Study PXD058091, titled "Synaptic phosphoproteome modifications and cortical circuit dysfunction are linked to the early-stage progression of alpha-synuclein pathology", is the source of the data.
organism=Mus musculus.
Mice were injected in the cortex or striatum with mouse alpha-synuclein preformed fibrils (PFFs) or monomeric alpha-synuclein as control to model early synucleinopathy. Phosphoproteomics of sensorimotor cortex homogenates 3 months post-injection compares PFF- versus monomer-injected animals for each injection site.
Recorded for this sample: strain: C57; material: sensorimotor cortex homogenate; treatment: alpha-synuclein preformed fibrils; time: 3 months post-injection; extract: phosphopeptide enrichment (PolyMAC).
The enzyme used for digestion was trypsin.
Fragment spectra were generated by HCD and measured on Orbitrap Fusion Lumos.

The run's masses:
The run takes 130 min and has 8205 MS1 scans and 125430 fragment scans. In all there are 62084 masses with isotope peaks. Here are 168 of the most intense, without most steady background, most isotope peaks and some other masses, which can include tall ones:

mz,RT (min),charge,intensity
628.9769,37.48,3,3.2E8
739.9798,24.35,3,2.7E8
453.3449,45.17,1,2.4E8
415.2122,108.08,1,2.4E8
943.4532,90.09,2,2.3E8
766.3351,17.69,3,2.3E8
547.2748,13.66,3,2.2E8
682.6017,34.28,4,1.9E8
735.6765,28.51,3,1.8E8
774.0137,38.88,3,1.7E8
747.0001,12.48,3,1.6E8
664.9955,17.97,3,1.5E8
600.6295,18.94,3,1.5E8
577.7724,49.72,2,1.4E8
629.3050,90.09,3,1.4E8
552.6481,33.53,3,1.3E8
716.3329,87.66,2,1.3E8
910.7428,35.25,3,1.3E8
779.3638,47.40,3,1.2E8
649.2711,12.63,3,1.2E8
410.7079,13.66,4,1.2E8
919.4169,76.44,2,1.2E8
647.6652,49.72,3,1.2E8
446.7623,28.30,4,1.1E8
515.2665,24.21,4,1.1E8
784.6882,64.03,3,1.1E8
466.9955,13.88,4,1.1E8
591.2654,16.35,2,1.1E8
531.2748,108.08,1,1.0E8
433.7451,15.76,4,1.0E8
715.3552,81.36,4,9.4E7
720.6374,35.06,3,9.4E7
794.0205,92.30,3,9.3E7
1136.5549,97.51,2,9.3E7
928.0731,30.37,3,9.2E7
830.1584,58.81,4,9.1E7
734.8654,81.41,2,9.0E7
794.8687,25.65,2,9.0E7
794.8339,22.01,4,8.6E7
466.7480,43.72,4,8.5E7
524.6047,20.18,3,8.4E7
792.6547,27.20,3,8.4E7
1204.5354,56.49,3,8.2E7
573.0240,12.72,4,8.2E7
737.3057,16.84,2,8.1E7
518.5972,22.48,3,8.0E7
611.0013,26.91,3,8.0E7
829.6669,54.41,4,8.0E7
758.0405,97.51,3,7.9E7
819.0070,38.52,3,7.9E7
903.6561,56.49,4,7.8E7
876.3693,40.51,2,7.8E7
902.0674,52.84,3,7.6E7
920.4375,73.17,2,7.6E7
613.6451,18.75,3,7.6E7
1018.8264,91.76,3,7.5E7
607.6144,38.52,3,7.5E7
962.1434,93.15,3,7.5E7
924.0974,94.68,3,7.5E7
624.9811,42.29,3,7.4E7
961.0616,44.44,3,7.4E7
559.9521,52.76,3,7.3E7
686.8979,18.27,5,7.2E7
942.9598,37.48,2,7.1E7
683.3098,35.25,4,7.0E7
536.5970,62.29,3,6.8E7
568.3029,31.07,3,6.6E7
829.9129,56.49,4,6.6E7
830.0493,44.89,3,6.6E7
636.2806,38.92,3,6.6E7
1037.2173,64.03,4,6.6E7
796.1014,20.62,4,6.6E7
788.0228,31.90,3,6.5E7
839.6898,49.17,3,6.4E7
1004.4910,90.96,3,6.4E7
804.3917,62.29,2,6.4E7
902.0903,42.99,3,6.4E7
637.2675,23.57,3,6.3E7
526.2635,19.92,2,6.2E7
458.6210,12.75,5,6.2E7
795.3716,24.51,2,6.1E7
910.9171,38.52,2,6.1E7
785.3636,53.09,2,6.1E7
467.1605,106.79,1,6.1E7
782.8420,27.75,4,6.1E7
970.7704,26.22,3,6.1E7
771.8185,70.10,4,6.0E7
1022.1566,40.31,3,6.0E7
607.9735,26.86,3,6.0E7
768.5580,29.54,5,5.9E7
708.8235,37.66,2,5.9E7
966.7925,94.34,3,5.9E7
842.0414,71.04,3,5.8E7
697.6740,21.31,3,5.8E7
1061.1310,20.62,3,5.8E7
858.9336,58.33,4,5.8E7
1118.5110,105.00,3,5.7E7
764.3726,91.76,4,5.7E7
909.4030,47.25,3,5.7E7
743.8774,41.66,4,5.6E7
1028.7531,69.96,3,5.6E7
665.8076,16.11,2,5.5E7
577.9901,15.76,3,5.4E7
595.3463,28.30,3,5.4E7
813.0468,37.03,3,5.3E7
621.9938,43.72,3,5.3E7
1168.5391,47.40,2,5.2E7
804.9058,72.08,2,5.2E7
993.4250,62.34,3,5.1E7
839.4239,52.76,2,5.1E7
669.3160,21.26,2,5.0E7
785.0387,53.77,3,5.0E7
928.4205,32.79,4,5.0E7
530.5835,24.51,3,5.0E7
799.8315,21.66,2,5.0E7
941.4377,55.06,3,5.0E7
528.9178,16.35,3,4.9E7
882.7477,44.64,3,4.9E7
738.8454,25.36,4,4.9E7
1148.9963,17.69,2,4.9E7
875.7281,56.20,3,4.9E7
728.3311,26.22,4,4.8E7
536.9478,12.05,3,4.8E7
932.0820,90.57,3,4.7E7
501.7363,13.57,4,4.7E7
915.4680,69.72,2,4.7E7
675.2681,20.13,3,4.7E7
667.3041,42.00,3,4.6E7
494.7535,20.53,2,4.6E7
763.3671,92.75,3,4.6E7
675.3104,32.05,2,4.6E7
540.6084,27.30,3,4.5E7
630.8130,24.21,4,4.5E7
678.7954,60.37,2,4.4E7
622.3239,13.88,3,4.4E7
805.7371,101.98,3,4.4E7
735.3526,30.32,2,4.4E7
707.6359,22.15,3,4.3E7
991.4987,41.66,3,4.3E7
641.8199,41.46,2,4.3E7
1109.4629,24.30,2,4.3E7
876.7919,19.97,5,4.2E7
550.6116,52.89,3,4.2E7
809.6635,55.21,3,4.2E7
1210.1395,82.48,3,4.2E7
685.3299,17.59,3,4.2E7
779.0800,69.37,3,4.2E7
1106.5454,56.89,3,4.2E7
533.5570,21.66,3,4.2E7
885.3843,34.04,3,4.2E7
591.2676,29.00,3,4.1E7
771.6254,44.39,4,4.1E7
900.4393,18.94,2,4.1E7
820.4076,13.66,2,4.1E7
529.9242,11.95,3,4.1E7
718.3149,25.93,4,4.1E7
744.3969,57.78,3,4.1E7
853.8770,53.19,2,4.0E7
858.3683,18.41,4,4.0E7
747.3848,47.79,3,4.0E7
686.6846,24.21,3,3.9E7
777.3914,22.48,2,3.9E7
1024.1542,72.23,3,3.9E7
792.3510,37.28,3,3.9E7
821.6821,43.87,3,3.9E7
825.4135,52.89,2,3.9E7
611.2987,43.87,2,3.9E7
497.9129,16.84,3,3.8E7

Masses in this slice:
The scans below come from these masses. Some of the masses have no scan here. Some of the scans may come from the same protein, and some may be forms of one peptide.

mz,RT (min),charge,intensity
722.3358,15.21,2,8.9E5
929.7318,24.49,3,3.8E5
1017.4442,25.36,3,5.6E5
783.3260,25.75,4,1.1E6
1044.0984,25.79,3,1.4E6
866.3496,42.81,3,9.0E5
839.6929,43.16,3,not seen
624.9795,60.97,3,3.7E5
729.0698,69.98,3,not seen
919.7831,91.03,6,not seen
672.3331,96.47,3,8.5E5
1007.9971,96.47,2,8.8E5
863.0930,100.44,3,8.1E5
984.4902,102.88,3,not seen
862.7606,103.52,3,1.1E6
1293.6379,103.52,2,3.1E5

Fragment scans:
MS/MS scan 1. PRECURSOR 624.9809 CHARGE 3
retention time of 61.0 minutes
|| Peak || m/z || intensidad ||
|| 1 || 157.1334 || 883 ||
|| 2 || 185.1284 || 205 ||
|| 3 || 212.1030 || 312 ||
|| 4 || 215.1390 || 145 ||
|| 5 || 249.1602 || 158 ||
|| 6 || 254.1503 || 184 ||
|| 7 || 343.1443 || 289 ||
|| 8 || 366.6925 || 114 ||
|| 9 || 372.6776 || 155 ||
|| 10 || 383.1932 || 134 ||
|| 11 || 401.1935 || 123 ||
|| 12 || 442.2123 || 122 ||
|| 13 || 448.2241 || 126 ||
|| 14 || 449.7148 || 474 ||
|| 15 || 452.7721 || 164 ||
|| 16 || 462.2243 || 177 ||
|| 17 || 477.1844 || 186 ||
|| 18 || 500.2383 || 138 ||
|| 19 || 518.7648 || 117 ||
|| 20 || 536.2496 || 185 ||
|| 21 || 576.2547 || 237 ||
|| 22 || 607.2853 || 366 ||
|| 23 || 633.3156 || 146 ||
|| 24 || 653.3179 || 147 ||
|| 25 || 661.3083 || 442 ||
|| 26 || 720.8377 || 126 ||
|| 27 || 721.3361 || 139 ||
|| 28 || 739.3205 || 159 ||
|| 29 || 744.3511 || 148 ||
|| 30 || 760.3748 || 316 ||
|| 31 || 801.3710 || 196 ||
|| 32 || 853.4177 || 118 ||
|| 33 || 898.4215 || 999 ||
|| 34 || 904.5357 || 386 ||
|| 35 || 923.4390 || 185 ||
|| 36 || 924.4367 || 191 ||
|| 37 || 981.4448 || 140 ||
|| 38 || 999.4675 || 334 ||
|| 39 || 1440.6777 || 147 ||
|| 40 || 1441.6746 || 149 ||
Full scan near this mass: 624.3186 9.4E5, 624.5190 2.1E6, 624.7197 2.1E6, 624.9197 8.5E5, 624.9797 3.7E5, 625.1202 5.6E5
Identified fragments: 157.1334 [a2]; 185.1284 [b2]; 254.1503 [b3-H2O]; 462.2243 [b8++]; 477.1844 [SDHH internal]; 518.7648 [b9++]; 633.3156 [a6]; 653.3179 [b12-H3PO4++]; 661.3083 [b6]; 760.3748 [b7]; 923.4390 [b8]; 924.4367 [b8 isotope]
Call: ALSDHHVYLEGT(ph)LLKP
Certainty: fairly high, 85%

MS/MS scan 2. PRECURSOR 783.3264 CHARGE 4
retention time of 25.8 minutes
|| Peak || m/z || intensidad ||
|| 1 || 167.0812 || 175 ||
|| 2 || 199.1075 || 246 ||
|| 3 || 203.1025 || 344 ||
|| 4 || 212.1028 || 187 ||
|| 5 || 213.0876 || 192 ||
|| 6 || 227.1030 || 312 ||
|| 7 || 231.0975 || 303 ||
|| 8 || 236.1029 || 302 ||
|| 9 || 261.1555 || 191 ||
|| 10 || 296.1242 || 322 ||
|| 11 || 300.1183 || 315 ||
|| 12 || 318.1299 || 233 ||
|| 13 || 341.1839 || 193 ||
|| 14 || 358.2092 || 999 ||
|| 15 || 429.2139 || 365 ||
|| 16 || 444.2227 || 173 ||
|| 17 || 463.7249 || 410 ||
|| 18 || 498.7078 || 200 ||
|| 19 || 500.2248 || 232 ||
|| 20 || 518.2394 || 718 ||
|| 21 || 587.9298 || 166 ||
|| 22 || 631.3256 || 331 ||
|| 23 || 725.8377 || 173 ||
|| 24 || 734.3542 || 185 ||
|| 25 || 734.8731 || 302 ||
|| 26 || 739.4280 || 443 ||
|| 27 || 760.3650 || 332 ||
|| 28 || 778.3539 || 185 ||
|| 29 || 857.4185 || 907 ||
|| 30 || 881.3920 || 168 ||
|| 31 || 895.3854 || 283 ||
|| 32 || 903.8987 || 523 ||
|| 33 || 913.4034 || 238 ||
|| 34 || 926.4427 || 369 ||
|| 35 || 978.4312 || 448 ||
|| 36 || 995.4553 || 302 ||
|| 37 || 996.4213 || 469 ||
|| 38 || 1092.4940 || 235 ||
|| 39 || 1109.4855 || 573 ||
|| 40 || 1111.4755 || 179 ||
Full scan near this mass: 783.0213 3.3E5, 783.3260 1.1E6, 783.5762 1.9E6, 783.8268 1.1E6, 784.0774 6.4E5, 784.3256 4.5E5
Identified fragments: 199.1075 [b2]; 203.1025 [ET-CO internal]; 212.1028 [NP internal]; 213.0876 [PD internal]; 227.1030 [PE internal]; 231.0975 [ET internal]; 261.1555 [y2]; 296.1242 [b3-H2O]; 300.1183 [SET-H2O internal]; 318.1299 [SET internal]; 341.1839 [y3-NH3]; 358.2092 [y3]; 429.2139 [y7++]; 463.7249 [y8-H3PO4++]; 498.7078 [b10++]; 518.2394 [y4]; 631.3256 [y5]; 760.3650 [y6]; 857.4185 [y7]; 926.4427 [y8-H3PO4]; 1109.4855 [b11]
Call: TPDGGHSSQEIKSETSS(ph)NPSS(ph)PEIC(cam)PNK
Certainty: very low, 35%
Other possibilities: TPDGGHSSQEIKSETS(ph)SNPSS(ph)PEIC(cam)PNK (very low, 15%); TPDGGHSSQEIKS(ph)ETSSNPSS(ph)PEIC(cam)PNK (very low, 10%); TPDGGHSSQEIKSET(ph)SSNPSS(ph)PEIC(cam)PNK (very low, 10%)
The doubt is over which residue is modified.

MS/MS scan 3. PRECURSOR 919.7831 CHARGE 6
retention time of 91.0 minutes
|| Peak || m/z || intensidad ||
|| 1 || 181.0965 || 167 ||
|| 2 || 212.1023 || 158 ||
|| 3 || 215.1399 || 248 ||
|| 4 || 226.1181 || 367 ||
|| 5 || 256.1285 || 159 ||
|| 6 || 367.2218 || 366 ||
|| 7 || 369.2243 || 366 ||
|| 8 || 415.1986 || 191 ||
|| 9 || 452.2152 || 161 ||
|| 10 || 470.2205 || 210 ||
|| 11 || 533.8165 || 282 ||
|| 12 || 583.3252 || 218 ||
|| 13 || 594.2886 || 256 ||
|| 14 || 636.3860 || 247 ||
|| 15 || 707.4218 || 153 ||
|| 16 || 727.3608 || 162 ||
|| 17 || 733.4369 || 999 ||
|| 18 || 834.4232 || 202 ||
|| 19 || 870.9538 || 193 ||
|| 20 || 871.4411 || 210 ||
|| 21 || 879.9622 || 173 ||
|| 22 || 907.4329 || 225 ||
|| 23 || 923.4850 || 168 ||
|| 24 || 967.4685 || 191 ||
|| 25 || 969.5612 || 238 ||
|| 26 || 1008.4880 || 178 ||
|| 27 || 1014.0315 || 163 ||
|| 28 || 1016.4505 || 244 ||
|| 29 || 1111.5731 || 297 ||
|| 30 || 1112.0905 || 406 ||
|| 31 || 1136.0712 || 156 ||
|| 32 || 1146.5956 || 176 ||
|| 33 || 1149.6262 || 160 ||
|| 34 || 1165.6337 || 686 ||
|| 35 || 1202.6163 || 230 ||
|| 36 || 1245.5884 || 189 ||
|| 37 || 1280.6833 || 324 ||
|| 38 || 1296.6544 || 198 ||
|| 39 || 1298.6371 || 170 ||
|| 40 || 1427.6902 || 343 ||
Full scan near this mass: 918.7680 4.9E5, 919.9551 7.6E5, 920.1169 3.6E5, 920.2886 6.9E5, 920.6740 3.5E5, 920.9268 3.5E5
Identified fragments: none
Call: unassigned

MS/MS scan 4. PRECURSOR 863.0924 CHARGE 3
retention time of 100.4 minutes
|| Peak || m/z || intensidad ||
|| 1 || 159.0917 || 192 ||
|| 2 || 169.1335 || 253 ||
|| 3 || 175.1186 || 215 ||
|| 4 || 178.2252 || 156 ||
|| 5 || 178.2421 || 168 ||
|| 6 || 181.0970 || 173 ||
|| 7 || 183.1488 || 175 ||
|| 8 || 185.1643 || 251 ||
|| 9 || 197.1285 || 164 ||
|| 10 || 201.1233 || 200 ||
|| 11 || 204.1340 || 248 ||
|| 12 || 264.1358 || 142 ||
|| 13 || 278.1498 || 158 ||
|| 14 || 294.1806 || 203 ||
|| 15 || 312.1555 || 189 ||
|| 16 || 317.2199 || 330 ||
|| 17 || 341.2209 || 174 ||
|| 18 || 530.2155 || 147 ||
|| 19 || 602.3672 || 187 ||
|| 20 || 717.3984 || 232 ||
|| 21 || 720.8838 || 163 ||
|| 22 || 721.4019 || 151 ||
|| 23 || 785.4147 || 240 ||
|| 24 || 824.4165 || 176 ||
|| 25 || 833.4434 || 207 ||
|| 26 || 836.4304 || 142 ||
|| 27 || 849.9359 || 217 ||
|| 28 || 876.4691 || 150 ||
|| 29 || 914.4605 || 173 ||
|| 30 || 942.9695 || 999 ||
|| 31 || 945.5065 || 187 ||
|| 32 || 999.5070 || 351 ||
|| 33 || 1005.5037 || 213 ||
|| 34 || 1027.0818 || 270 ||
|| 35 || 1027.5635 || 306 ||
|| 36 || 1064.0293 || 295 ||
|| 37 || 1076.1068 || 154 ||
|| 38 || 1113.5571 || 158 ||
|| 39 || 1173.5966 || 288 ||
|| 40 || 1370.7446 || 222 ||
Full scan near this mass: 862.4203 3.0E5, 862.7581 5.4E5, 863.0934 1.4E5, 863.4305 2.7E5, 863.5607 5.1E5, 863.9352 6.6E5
Identified fragments: 159.0917 [immonium W]; 204.1340 [y2]; 312.1555 [PVD internal]; 317.2199 [y3]; 530.2155 [b6]; 602.3672 [y5]; 717.3984 [y6]; 824.4165 [y14++]; 914.4605 [y16-H2O++]; 945.5065 [y8]; 1064.0293 [y19++]; 1173.5966 [y10]
Call: TGQGDAPLTPPT(ph)PVDLDLDWVLGK as its M+2 isotope
Certainty: low, 60%
Other possibilities: TGQGDAPLT(ph)PPTPVDLDLDWVLGK as its M+2 isotope (very low, 30%)
The doubt is over which residue is modified.

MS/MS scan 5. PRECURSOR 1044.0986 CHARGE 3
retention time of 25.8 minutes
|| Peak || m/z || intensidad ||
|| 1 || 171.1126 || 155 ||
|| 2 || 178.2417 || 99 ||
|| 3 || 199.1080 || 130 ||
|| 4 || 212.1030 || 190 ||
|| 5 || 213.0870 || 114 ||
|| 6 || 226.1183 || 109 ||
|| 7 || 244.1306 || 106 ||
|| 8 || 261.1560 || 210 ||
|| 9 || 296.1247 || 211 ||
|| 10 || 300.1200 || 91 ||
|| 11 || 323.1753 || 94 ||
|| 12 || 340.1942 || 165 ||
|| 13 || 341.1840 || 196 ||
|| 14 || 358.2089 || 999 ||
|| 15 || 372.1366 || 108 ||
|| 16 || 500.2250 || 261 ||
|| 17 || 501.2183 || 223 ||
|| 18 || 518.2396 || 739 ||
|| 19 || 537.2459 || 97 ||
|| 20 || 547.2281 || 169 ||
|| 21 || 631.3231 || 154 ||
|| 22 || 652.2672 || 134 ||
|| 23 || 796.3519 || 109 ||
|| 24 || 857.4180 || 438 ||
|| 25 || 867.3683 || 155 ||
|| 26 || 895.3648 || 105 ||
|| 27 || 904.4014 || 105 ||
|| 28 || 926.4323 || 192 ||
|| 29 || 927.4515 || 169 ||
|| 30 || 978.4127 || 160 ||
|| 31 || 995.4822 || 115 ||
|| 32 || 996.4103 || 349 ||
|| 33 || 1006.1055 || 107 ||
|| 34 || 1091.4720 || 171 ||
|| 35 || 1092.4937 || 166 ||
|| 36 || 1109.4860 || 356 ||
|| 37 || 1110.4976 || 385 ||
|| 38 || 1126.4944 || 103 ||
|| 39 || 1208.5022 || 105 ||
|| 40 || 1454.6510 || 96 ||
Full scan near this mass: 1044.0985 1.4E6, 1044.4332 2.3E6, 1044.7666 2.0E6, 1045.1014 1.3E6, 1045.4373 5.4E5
Identified fragments: 171.1126 [a2]; 199.1080 [b2]; 212.1030 [NP internal]; 213.0870 [PD internal]; 244.1306 [y2-NH3]; 261.1560 [y2]; 296.1247 [b3-H2O]; 341.1840 [y3-NH3]; 358.2089 [y3]; 372.1366 [C(cam)PN internal]; 500.2250 [y4-H2O]; 501.2183 [y4-NH3]; 518.2396 [y4]; 547.2281 [b6-H2O]; 631.3231 [y5]; 652.2672 [b7]; 857.4180 [y7]; 926.4323 [y8-H3PO4]; 996.4103 [b10]; 1091.4720 [b11-H2O]; 1109.4860 [b11]; 1110.4976 [b11 isotope]; 1208.5022 [y10]
Call: TPDGGHSSQEIKSETSS(ph)NPSS(ph)PEIC(cam)PNK
Certainty: low, 40%
Other possibilities: TPDGGHSSQEIKSETS(ph)SNPSS(ph)PEIC(cam)PNK (very low, 15%); TPDGGHSSQEIKS(ph)ETSSNPSS(ph)PEIC(cam)PNK (very low, 15%); TPDGGHSSQEIKSET(ph)SSNPSS(ph)PEIC(cam)PNK (very low, 10%)
The doubt is over which residue is modified.

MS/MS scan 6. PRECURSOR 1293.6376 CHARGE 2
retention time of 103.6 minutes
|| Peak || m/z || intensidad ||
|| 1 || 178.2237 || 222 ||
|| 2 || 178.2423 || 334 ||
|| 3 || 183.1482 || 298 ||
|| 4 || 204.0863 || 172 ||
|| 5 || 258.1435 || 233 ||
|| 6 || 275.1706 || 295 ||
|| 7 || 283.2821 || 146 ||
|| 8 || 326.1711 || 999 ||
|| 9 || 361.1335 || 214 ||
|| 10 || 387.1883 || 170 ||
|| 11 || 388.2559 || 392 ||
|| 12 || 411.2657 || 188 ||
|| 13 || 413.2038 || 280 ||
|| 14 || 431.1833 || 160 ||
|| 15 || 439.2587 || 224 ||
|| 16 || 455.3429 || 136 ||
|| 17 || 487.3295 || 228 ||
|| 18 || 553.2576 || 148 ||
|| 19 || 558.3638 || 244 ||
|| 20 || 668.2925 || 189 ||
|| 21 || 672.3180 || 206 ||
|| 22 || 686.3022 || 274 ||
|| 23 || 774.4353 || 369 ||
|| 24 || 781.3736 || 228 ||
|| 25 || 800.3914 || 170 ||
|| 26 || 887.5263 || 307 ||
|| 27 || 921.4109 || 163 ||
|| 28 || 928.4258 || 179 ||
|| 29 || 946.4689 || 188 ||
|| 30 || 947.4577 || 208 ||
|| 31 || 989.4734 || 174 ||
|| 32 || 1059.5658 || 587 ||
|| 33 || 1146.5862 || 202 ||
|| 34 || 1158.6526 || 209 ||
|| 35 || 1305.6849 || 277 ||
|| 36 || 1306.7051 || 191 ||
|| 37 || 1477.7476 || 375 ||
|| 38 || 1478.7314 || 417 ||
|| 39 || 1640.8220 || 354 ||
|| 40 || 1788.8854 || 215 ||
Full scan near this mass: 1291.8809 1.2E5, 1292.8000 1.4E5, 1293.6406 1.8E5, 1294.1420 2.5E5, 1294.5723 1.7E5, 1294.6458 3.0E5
Identified fragments: 258.1435 [y2-NH3]; 275.1706 [y2]; 326.1711 [PID internal]; 361.1335 [b4]; 387.1883 [SEAV internal]; 388.2559 [y3]; 413.2038 [DSPI internal]; 439.2587 [PIDL internal]; 487.3295 [y4]; 553.2576 [b6-H2O]; 558.3638 [y5]; 668.2925 [b7-H2O]; 686.3022 [b7]; 774.4353 [y7]; 781.3736 [b8-H2O]; 887.5263 [y8]; 928.4258 [b9-H2O]; 946.4689 [b9]; 1059.5658 [y10]; 1158.6526 [y11]; 1305.6849 [y12]; 1477.7476 [y14]; 1640.8220 [y15]
Call: ASDSPIDLFYGDFVGDISEAVIQK
Certainty: high, 99%

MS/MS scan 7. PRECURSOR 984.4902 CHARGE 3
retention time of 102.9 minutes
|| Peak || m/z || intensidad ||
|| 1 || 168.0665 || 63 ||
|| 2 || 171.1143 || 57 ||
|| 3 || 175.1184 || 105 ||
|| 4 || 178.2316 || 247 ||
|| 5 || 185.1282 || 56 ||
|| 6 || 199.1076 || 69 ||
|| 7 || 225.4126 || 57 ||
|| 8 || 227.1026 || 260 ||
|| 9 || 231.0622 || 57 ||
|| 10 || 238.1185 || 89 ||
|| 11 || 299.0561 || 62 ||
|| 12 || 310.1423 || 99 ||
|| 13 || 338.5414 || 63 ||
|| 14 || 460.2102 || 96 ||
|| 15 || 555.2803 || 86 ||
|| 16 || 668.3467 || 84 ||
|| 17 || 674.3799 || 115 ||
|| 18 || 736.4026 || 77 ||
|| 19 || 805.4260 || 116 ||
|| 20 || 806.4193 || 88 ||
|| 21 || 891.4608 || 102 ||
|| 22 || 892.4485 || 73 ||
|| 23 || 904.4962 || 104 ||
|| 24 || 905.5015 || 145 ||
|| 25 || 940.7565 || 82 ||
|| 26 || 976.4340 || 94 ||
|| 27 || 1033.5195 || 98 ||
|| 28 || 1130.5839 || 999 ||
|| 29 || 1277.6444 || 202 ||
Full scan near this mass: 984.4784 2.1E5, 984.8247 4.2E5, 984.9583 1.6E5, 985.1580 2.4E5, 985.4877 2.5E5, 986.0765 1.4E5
Identified fragments: 171.1143 [b2]; 175.1184 [y1]; 199.1076 [PE-CO internal]; 227.1026 [PE internal]; 674.3799 [y6]; 805.4260 [y7]; 904.4962 [y8]; 1033.5195 [y9]; 1130.5839 [y10]; 1277.6444 [y11]
Call: AVATS(ph)PSLEAPETLNLFPEVMLESGLR
Certainty: low, 60%
Other possibilities: AVATSPS(ph)LEAPETLNLFPEVMLESGLR (very low, 10%); AVAT(ph)SPSLEAPETLNLFPEVMLESGLR (very low, 10%); AVATSPSLEAPET(ph)LNLFPEVMLESGLR (very low, 5%)
The doubt is over which residue is modified.

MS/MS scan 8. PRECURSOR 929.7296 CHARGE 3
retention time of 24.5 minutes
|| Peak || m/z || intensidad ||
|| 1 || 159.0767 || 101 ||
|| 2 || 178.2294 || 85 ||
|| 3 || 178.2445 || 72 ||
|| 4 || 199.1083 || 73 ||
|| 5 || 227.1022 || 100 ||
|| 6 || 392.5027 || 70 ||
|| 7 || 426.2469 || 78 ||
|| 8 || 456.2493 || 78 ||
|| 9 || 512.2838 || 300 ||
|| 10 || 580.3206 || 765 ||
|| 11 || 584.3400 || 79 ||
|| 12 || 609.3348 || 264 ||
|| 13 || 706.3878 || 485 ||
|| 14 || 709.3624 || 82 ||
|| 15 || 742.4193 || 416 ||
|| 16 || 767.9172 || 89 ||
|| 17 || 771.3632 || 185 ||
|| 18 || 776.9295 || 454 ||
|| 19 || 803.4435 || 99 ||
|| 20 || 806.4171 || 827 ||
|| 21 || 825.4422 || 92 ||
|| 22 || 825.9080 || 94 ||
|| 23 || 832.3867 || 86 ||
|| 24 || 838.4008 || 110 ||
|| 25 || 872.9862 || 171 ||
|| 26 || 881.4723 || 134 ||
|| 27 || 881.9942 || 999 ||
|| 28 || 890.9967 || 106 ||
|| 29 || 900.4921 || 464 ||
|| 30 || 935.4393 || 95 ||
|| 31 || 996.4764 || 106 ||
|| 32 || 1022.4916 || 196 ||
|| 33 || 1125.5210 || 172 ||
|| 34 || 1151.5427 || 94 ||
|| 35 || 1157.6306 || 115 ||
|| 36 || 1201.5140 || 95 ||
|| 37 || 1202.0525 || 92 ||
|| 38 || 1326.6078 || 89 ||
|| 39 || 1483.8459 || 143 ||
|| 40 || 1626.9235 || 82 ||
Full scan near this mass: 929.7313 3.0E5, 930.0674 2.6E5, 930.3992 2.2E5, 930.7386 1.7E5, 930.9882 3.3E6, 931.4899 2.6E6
Identified fragments: 159.0767 [b2]; 426.2469 [y4]; 580.3206 [y6]; 709.3624 [y7]; 771.3632 [b7]; 806.4171 [y8]; 996.4764 [b10]; 1022.4916 [y10]; 1125.5210 [b11]; 1151.5427 [y11]
Call: SAEPTREPGAEAES(ph)GSESEPEPGPGPR
Certainty: low, 55%
Other possibilities: SAEPTREPGAEAESGS(ph)ESEPEPGPGPR (very low, 35%)
The doubt is over which residue is modified.

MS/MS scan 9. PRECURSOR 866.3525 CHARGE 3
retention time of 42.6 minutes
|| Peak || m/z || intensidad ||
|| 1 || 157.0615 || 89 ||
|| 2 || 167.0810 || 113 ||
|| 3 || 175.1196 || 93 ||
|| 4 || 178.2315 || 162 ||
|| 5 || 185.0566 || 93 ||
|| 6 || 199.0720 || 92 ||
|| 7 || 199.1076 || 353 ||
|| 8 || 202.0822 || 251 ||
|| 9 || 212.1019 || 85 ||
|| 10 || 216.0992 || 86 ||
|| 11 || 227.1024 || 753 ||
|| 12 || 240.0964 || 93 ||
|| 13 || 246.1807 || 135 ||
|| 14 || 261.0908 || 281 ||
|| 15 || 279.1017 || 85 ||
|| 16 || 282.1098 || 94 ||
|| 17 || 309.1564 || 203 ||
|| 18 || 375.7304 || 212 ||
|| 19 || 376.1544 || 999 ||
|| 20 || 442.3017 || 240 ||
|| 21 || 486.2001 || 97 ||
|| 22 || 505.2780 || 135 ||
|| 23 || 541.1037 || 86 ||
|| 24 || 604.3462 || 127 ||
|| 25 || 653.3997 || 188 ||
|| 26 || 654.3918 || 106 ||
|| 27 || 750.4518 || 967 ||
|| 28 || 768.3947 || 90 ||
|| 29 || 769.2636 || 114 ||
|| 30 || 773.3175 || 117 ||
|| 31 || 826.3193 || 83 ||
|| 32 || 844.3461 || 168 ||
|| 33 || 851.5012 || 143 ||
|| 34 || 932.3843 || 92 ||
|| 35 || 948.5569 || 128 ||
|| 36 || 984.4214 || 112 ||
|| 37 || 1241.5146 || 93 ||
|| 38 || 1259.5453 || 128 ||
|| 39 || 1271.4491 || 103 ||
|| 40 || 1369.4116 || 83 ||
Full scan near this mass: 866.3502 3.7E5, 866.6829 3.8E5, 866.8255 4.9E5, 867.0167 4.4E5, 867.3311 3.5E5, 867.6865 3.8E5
Identified fragments: 185.0566 [b2-NH3]; 202.0822 [b2]; 246.1807 [y2]; 309.1564 [PPN internal]; 375.7304 [y7++]; 442.3017 [y4]; 505.2780 [PPNPV internal]; 604.3462 [PPNPVV internal]; 653.3997 [y6]; 750.4518 [y7]; 851.5012 [y8]; 948.5569 [y9]; 1369.4116 [b11]
Call: SNS(ph)QC(cam)DSHDEEIS(ph)PTPPNPVVK
Certainty: low, 55%
Other possibilities: SNSQC(cam)DS(ph)HDEEIS(ph)PTPPNPVVK (very low, 35%)
The doubt is over which residue is modified.

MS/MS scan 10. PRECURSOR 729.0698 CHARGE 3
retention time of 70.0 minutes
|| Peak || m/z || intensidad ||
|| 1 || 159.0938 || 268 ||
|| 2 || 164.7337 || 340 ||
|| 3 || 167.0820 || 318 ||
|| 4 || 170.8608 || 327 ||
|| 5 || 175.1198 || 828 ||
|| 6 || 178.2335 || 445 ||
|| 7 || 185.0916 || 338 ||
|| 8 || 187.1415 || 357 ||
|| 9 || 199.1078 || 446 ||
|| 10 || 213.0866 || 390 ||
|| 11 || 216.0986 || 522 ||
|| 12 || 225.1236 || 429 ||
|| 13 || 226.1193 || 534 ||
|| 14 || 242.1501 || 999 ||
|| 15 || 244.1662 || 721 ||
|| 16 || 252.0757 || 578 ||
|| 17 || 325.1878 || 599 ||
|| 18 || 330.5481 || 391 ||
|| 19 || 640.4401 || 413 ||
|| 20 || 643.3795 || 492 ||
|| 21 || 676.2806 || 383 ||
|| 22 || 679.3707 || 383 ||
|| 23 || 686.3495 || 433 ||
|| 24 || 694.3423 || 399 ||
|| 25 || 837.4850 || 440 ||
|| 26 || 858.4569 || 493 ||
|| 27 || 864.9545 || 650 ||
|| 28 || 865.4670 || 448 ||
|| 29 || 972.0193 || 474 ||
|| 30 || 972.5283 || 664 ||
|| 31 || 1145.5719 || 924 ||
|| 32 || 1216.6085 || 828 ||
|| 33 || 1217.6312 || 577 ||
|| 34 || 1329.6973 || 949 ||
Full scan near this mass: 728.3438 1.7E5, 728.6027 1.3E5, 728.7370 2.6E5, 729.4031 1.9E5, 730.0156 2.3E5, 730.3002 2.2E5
Identified fragments: none
Call: not identified

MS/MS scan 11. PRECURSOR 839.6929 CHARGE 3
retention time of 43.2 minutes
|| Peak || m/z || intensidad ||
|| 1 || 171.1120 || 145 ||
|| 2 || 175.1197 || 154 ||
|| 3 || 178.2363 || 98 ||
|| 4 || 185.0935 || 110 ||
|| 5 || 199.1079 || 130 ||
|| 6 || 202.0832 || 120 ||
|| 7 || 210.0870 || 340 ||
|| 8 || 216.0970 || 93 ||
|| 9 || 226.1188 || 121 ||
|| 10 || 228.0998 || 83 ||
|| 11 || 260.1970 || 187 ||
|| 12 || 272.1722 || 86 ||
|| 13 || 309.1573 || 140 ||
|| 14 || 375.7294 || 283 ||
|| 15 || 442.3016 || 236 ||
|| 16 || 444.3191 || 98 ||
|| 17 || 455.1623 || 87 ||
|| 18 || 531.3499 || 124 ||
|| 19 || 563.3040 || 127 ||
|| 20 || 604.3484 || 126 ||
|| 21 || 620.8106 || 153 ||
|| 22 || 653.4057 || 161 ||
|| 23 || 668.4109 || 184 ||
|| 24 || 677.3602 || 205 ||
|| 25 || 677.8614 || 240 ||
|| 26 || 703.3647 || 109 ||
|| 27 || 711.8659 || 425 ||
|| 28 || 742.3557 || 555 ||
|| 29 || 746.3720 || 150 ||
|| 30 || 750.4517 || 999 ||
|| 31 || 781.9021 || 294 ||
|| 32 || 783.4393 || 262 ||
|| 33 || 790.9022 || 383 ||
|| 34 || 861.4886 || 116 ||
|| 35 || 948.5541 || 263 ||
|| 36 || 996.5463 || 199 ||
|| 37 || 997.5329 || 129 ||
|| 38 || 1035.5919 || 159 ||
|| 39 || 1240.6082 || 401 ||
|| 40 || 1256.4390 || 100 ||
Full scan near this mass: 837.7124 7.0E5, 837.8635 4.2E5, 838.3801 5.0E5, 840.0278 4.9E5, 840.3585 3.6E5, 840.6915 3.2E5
Identified fragments: 202.0832 [b2]; 309.1573 [PPN internal]; 375.7294 [y7++]; 442.3016 [y4]; 604.3484 [PPNPVV internal]; 653.4057 [y6]; 750.4517 [y7]; 948.5541 [y9]; 1035.5919 [y10]
Call: SNS(ph)QC(cam)DSHDEEISPTPPNPVVK
Certainty: low, 50%
Other possibilities: SNSQC(cam)DS(ph)HDEEISPTPPNPVVK (very low, 25%); SNSQC(cam)DSHDEEIS(ph)PTPPNPVVK (very low, 10%); S(ph)NSQC(cam)DSHDEEISPTPPNPVVK (very low, 10%)
The doubt is over which residue is modified.

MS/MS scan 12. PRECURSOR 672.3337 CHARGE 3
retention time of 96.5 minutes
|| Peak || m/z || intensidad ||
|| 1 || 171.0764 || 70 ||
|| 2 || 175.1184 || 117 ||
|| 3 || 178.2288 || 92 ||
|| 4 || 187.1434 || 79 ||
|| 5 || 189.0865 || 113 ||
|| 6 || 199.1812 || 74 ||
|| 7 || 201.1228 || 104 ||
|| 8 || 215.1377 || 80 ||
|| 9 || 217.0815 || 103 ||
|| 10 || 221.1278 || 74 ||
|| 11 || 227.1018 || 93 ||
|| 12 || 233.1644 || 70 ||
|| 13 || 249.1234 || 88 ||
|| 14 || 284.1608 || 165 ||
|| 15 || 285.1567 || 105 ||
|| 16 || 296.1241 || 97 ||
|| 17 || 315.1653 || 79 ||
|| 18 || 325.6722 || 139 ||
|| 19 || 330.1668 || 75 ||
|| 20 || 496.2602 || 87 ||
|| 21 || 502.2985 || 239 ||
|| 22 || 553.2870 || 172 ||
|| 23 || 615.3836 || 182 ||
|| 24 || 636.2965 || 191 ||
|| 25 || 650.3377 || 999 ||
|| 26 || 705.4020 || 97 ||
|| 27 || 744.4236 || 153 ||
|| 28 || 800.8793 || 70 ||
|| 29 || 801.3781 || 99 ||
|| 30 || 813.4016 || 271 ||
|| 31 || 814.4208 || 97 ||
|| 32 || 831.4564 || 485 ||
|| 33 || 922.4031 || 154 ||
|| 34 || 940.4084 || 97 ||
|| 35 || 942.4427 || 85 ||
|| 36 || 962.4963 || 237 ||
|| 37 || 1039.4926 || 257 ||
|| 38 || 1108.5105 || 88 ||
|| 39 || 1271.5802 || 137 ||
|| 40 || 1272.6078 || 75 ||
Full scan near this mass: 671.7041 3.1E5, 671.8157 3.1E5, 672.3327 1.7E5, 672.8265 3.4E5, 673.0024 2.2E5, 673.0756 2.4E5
Identified fragments: 201.1228 [y2-NH3]; 221.1278 [a2]; 249.1234 [b2]; 285.1567 [LGN internal]; 330.1668 [SEL internal]; 502.2985 [y5]; 615.3836 [y6]; 744.4236 [y7]; 831.4564 [y8]; 922.4031 [b8-H2O]; 940.4084 [b8]; 962.4963 [y9]
Call: FTLSC(cam)TETLMSELGNIAK
Certainty: fairly high, 90%

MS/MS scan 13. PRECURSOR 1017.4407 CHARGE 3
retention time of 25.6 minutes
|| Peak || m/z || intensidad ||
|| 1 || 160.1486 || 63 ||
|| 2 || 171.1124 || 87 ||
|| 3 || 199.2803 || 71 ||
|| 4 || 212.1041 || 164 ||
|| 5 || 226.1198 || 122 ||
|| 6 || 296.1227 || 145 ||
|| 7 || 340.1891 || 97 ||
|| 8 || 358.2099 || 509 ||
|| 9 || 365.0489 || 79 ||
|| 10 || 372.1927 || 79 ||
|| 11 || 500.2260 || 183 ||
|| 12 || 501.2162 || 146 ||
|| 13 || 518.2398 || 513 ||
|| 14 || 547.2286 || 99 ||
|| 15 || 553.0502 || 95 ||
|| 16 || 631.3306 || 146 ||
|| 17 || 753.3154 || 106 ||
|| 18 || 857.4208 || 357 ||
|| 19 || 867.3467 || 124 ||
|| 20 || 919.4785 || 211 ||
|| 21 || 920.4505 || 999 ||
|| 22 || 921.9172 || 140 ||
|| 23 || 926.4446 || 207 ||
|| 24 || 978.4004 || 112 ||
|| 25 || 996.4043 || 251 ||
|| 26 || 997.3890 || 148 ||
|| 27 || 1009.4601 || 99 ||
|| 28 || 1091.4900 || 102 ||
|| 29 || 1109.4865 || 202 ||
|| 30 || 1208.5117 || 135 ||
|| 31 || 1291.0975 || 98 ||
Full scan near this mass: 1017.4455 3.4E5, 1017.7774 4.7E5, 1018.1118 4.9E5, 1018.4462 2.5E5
Identified fragments: 171.1124 [a2]; 212.1041 [NP internal]; 296.1227 [b3-H2O]; 340.1891 [PEI internal]; 358.2099 [y3]; 500.2260 [y4-H2O]; 501.2162 [y4-NH3]; 518.2398 [y4]; 547.2286 [b6-H2O]; 631.3306 [y5]; 857.4208 [y7]; 921.9172 [b18++]; 926.4446 [y8-H3PO4]; 978.4004 [b10-H2O]; 996.4043 [b10]; 1091.4900 [b11-H2O]; 1109.4865 [b11]; 1208.5117 [y10]
Call: TPDGGHSSQEIKSETSSNPSS(ph)PEIC(cam)PNK
Certainty: fairly high, 85%

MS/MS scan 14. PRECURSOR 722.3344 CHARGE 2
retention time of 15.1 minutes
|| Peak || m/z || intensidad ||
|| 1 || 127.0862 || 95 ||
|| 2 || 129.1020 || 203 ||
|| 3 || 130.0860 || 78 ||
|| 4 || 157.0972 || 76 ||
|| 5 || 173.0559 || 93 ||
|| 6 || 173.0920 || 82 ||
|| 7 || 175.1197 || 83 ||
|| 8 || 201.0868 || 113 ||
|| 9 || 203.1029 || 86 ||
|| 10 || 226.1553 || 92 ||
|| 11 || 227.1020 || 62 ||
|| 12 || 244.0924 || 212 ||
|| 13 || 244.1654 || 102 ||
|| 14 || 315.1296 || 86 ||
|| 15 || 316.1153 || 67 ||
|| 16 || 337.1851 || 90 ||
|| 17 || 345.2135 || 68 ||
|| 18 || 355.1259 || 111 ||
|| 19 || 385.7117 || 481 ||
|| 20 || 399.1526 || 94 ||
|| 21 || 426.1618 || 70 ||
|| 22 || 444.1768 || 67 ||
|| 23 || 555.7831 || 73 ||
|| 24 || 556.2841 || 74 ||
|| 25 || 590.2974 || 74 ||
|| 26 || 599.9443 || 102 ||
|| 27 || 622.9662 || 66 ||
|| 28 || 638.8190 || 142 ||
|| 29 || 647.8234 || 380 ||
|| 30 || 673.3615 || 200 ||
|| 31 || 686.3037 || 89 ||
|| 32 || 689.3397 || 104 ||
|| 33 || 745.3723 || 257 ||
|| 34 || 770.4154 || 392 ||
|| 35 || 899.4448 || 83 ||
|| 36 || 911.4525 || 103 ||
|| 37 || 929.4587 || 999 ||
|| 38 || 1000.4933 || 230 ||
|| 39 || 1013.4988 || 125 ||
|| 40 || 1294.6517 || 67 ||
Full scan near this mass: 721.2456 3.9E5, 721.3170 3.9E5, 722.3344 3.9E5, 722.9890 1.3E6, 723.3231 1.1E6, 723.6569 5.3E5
Identified fragments: 129.1020 [y1-H2O]; 130.0860 [y1-NH3]; 173.0920 [a2]; 201.0868 [b2]; 226.1553 [y2-H2O]; 244.0924 [DGA internal]; 244.1654 [y2]; 315.1296 [DGAA internal]; 316.1153 [b3]; 345.2135 [y3]; 355.1259 [b4-H2O]; 426.1618 [b5-H2O]; 444.1768 [b5]; 745.3723 [y7]; 911.4525 [y9-H2O]; 929.4587 [y9]; 1000.4933 [y10]
Call: AEDGAAPSPSSETPK
Certainty: high, 99%

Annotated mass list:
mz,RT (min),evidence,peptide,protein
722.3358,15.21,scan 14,AEDGAAPSPSSETPK,Marcks
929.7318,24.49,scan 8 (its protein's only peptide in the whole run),SAEPTREPGAEAES(ph)GSESEPEPGPGPR (site uncertain),Unc119 (rests on one peptide)
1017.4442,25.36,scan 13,TPDGGHSSQEIKSETSSNPSS(ph)PEIC(cam)PNK,Rap1gap2
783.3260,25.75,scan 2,TPDGGHSSQEIKSETSS(ph)NPSS(ph)PEIC(cam)PNK (only a guess),"Rap1gap2, if the peptide is right"
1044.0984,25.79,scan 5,TPDGGHSSQEIKSETSS(ph)NPSS(ph)PEIC(cam)PNK (only a guess),"Rap1gap2, if the peptide is right"
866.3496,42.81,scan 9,SNS(ph)QC(cam)DSHDEEIS(ph)PTPPNPVVK (site uncertain),Prkar1b
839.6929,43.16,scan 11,SNS(ph)QC(cam)DSHDEEISPTPPNPVVK (site uncertain),Prkar1b
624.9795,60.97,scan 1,ALSDHHVYLEGT(ph)LLKP,Aldoc (or a close relative)
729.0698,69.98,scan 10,no label,-
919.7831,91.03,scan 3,no label,-
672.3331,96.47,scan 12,FTLSC(cam)TETLMSELGNIAK,Gda
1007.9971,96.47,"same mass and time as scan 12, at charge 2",FTLSC(cam)TETLMSELGNIAK,Gda
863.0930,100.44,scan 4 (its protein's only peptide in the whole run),TGQGDAPLTPPT(ph)PVDLDLDWVLGK as its M+2 isotope (site uncertain),Pfas (rests on one peptide)
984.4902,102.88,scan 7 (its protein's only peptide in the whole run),AVATS(ph)PSLEAPETLNLFPEVMLESGLR (site uncertain),Gprin2 (rests on one peptide)
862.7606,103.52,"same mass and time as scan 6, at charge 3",ASDSPIDLFYGDFVGDISEAVIQK,Gda
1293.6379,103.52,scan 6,ASDSPIDLFYGDFVGDISEAVIQK,Gda

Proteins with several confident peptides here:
- Scans 6 and 12: 2 peptides of Guanine deaminase (Gda, Q9R111). These scans cover residues 214-231 and 404-427 of its 454 residues.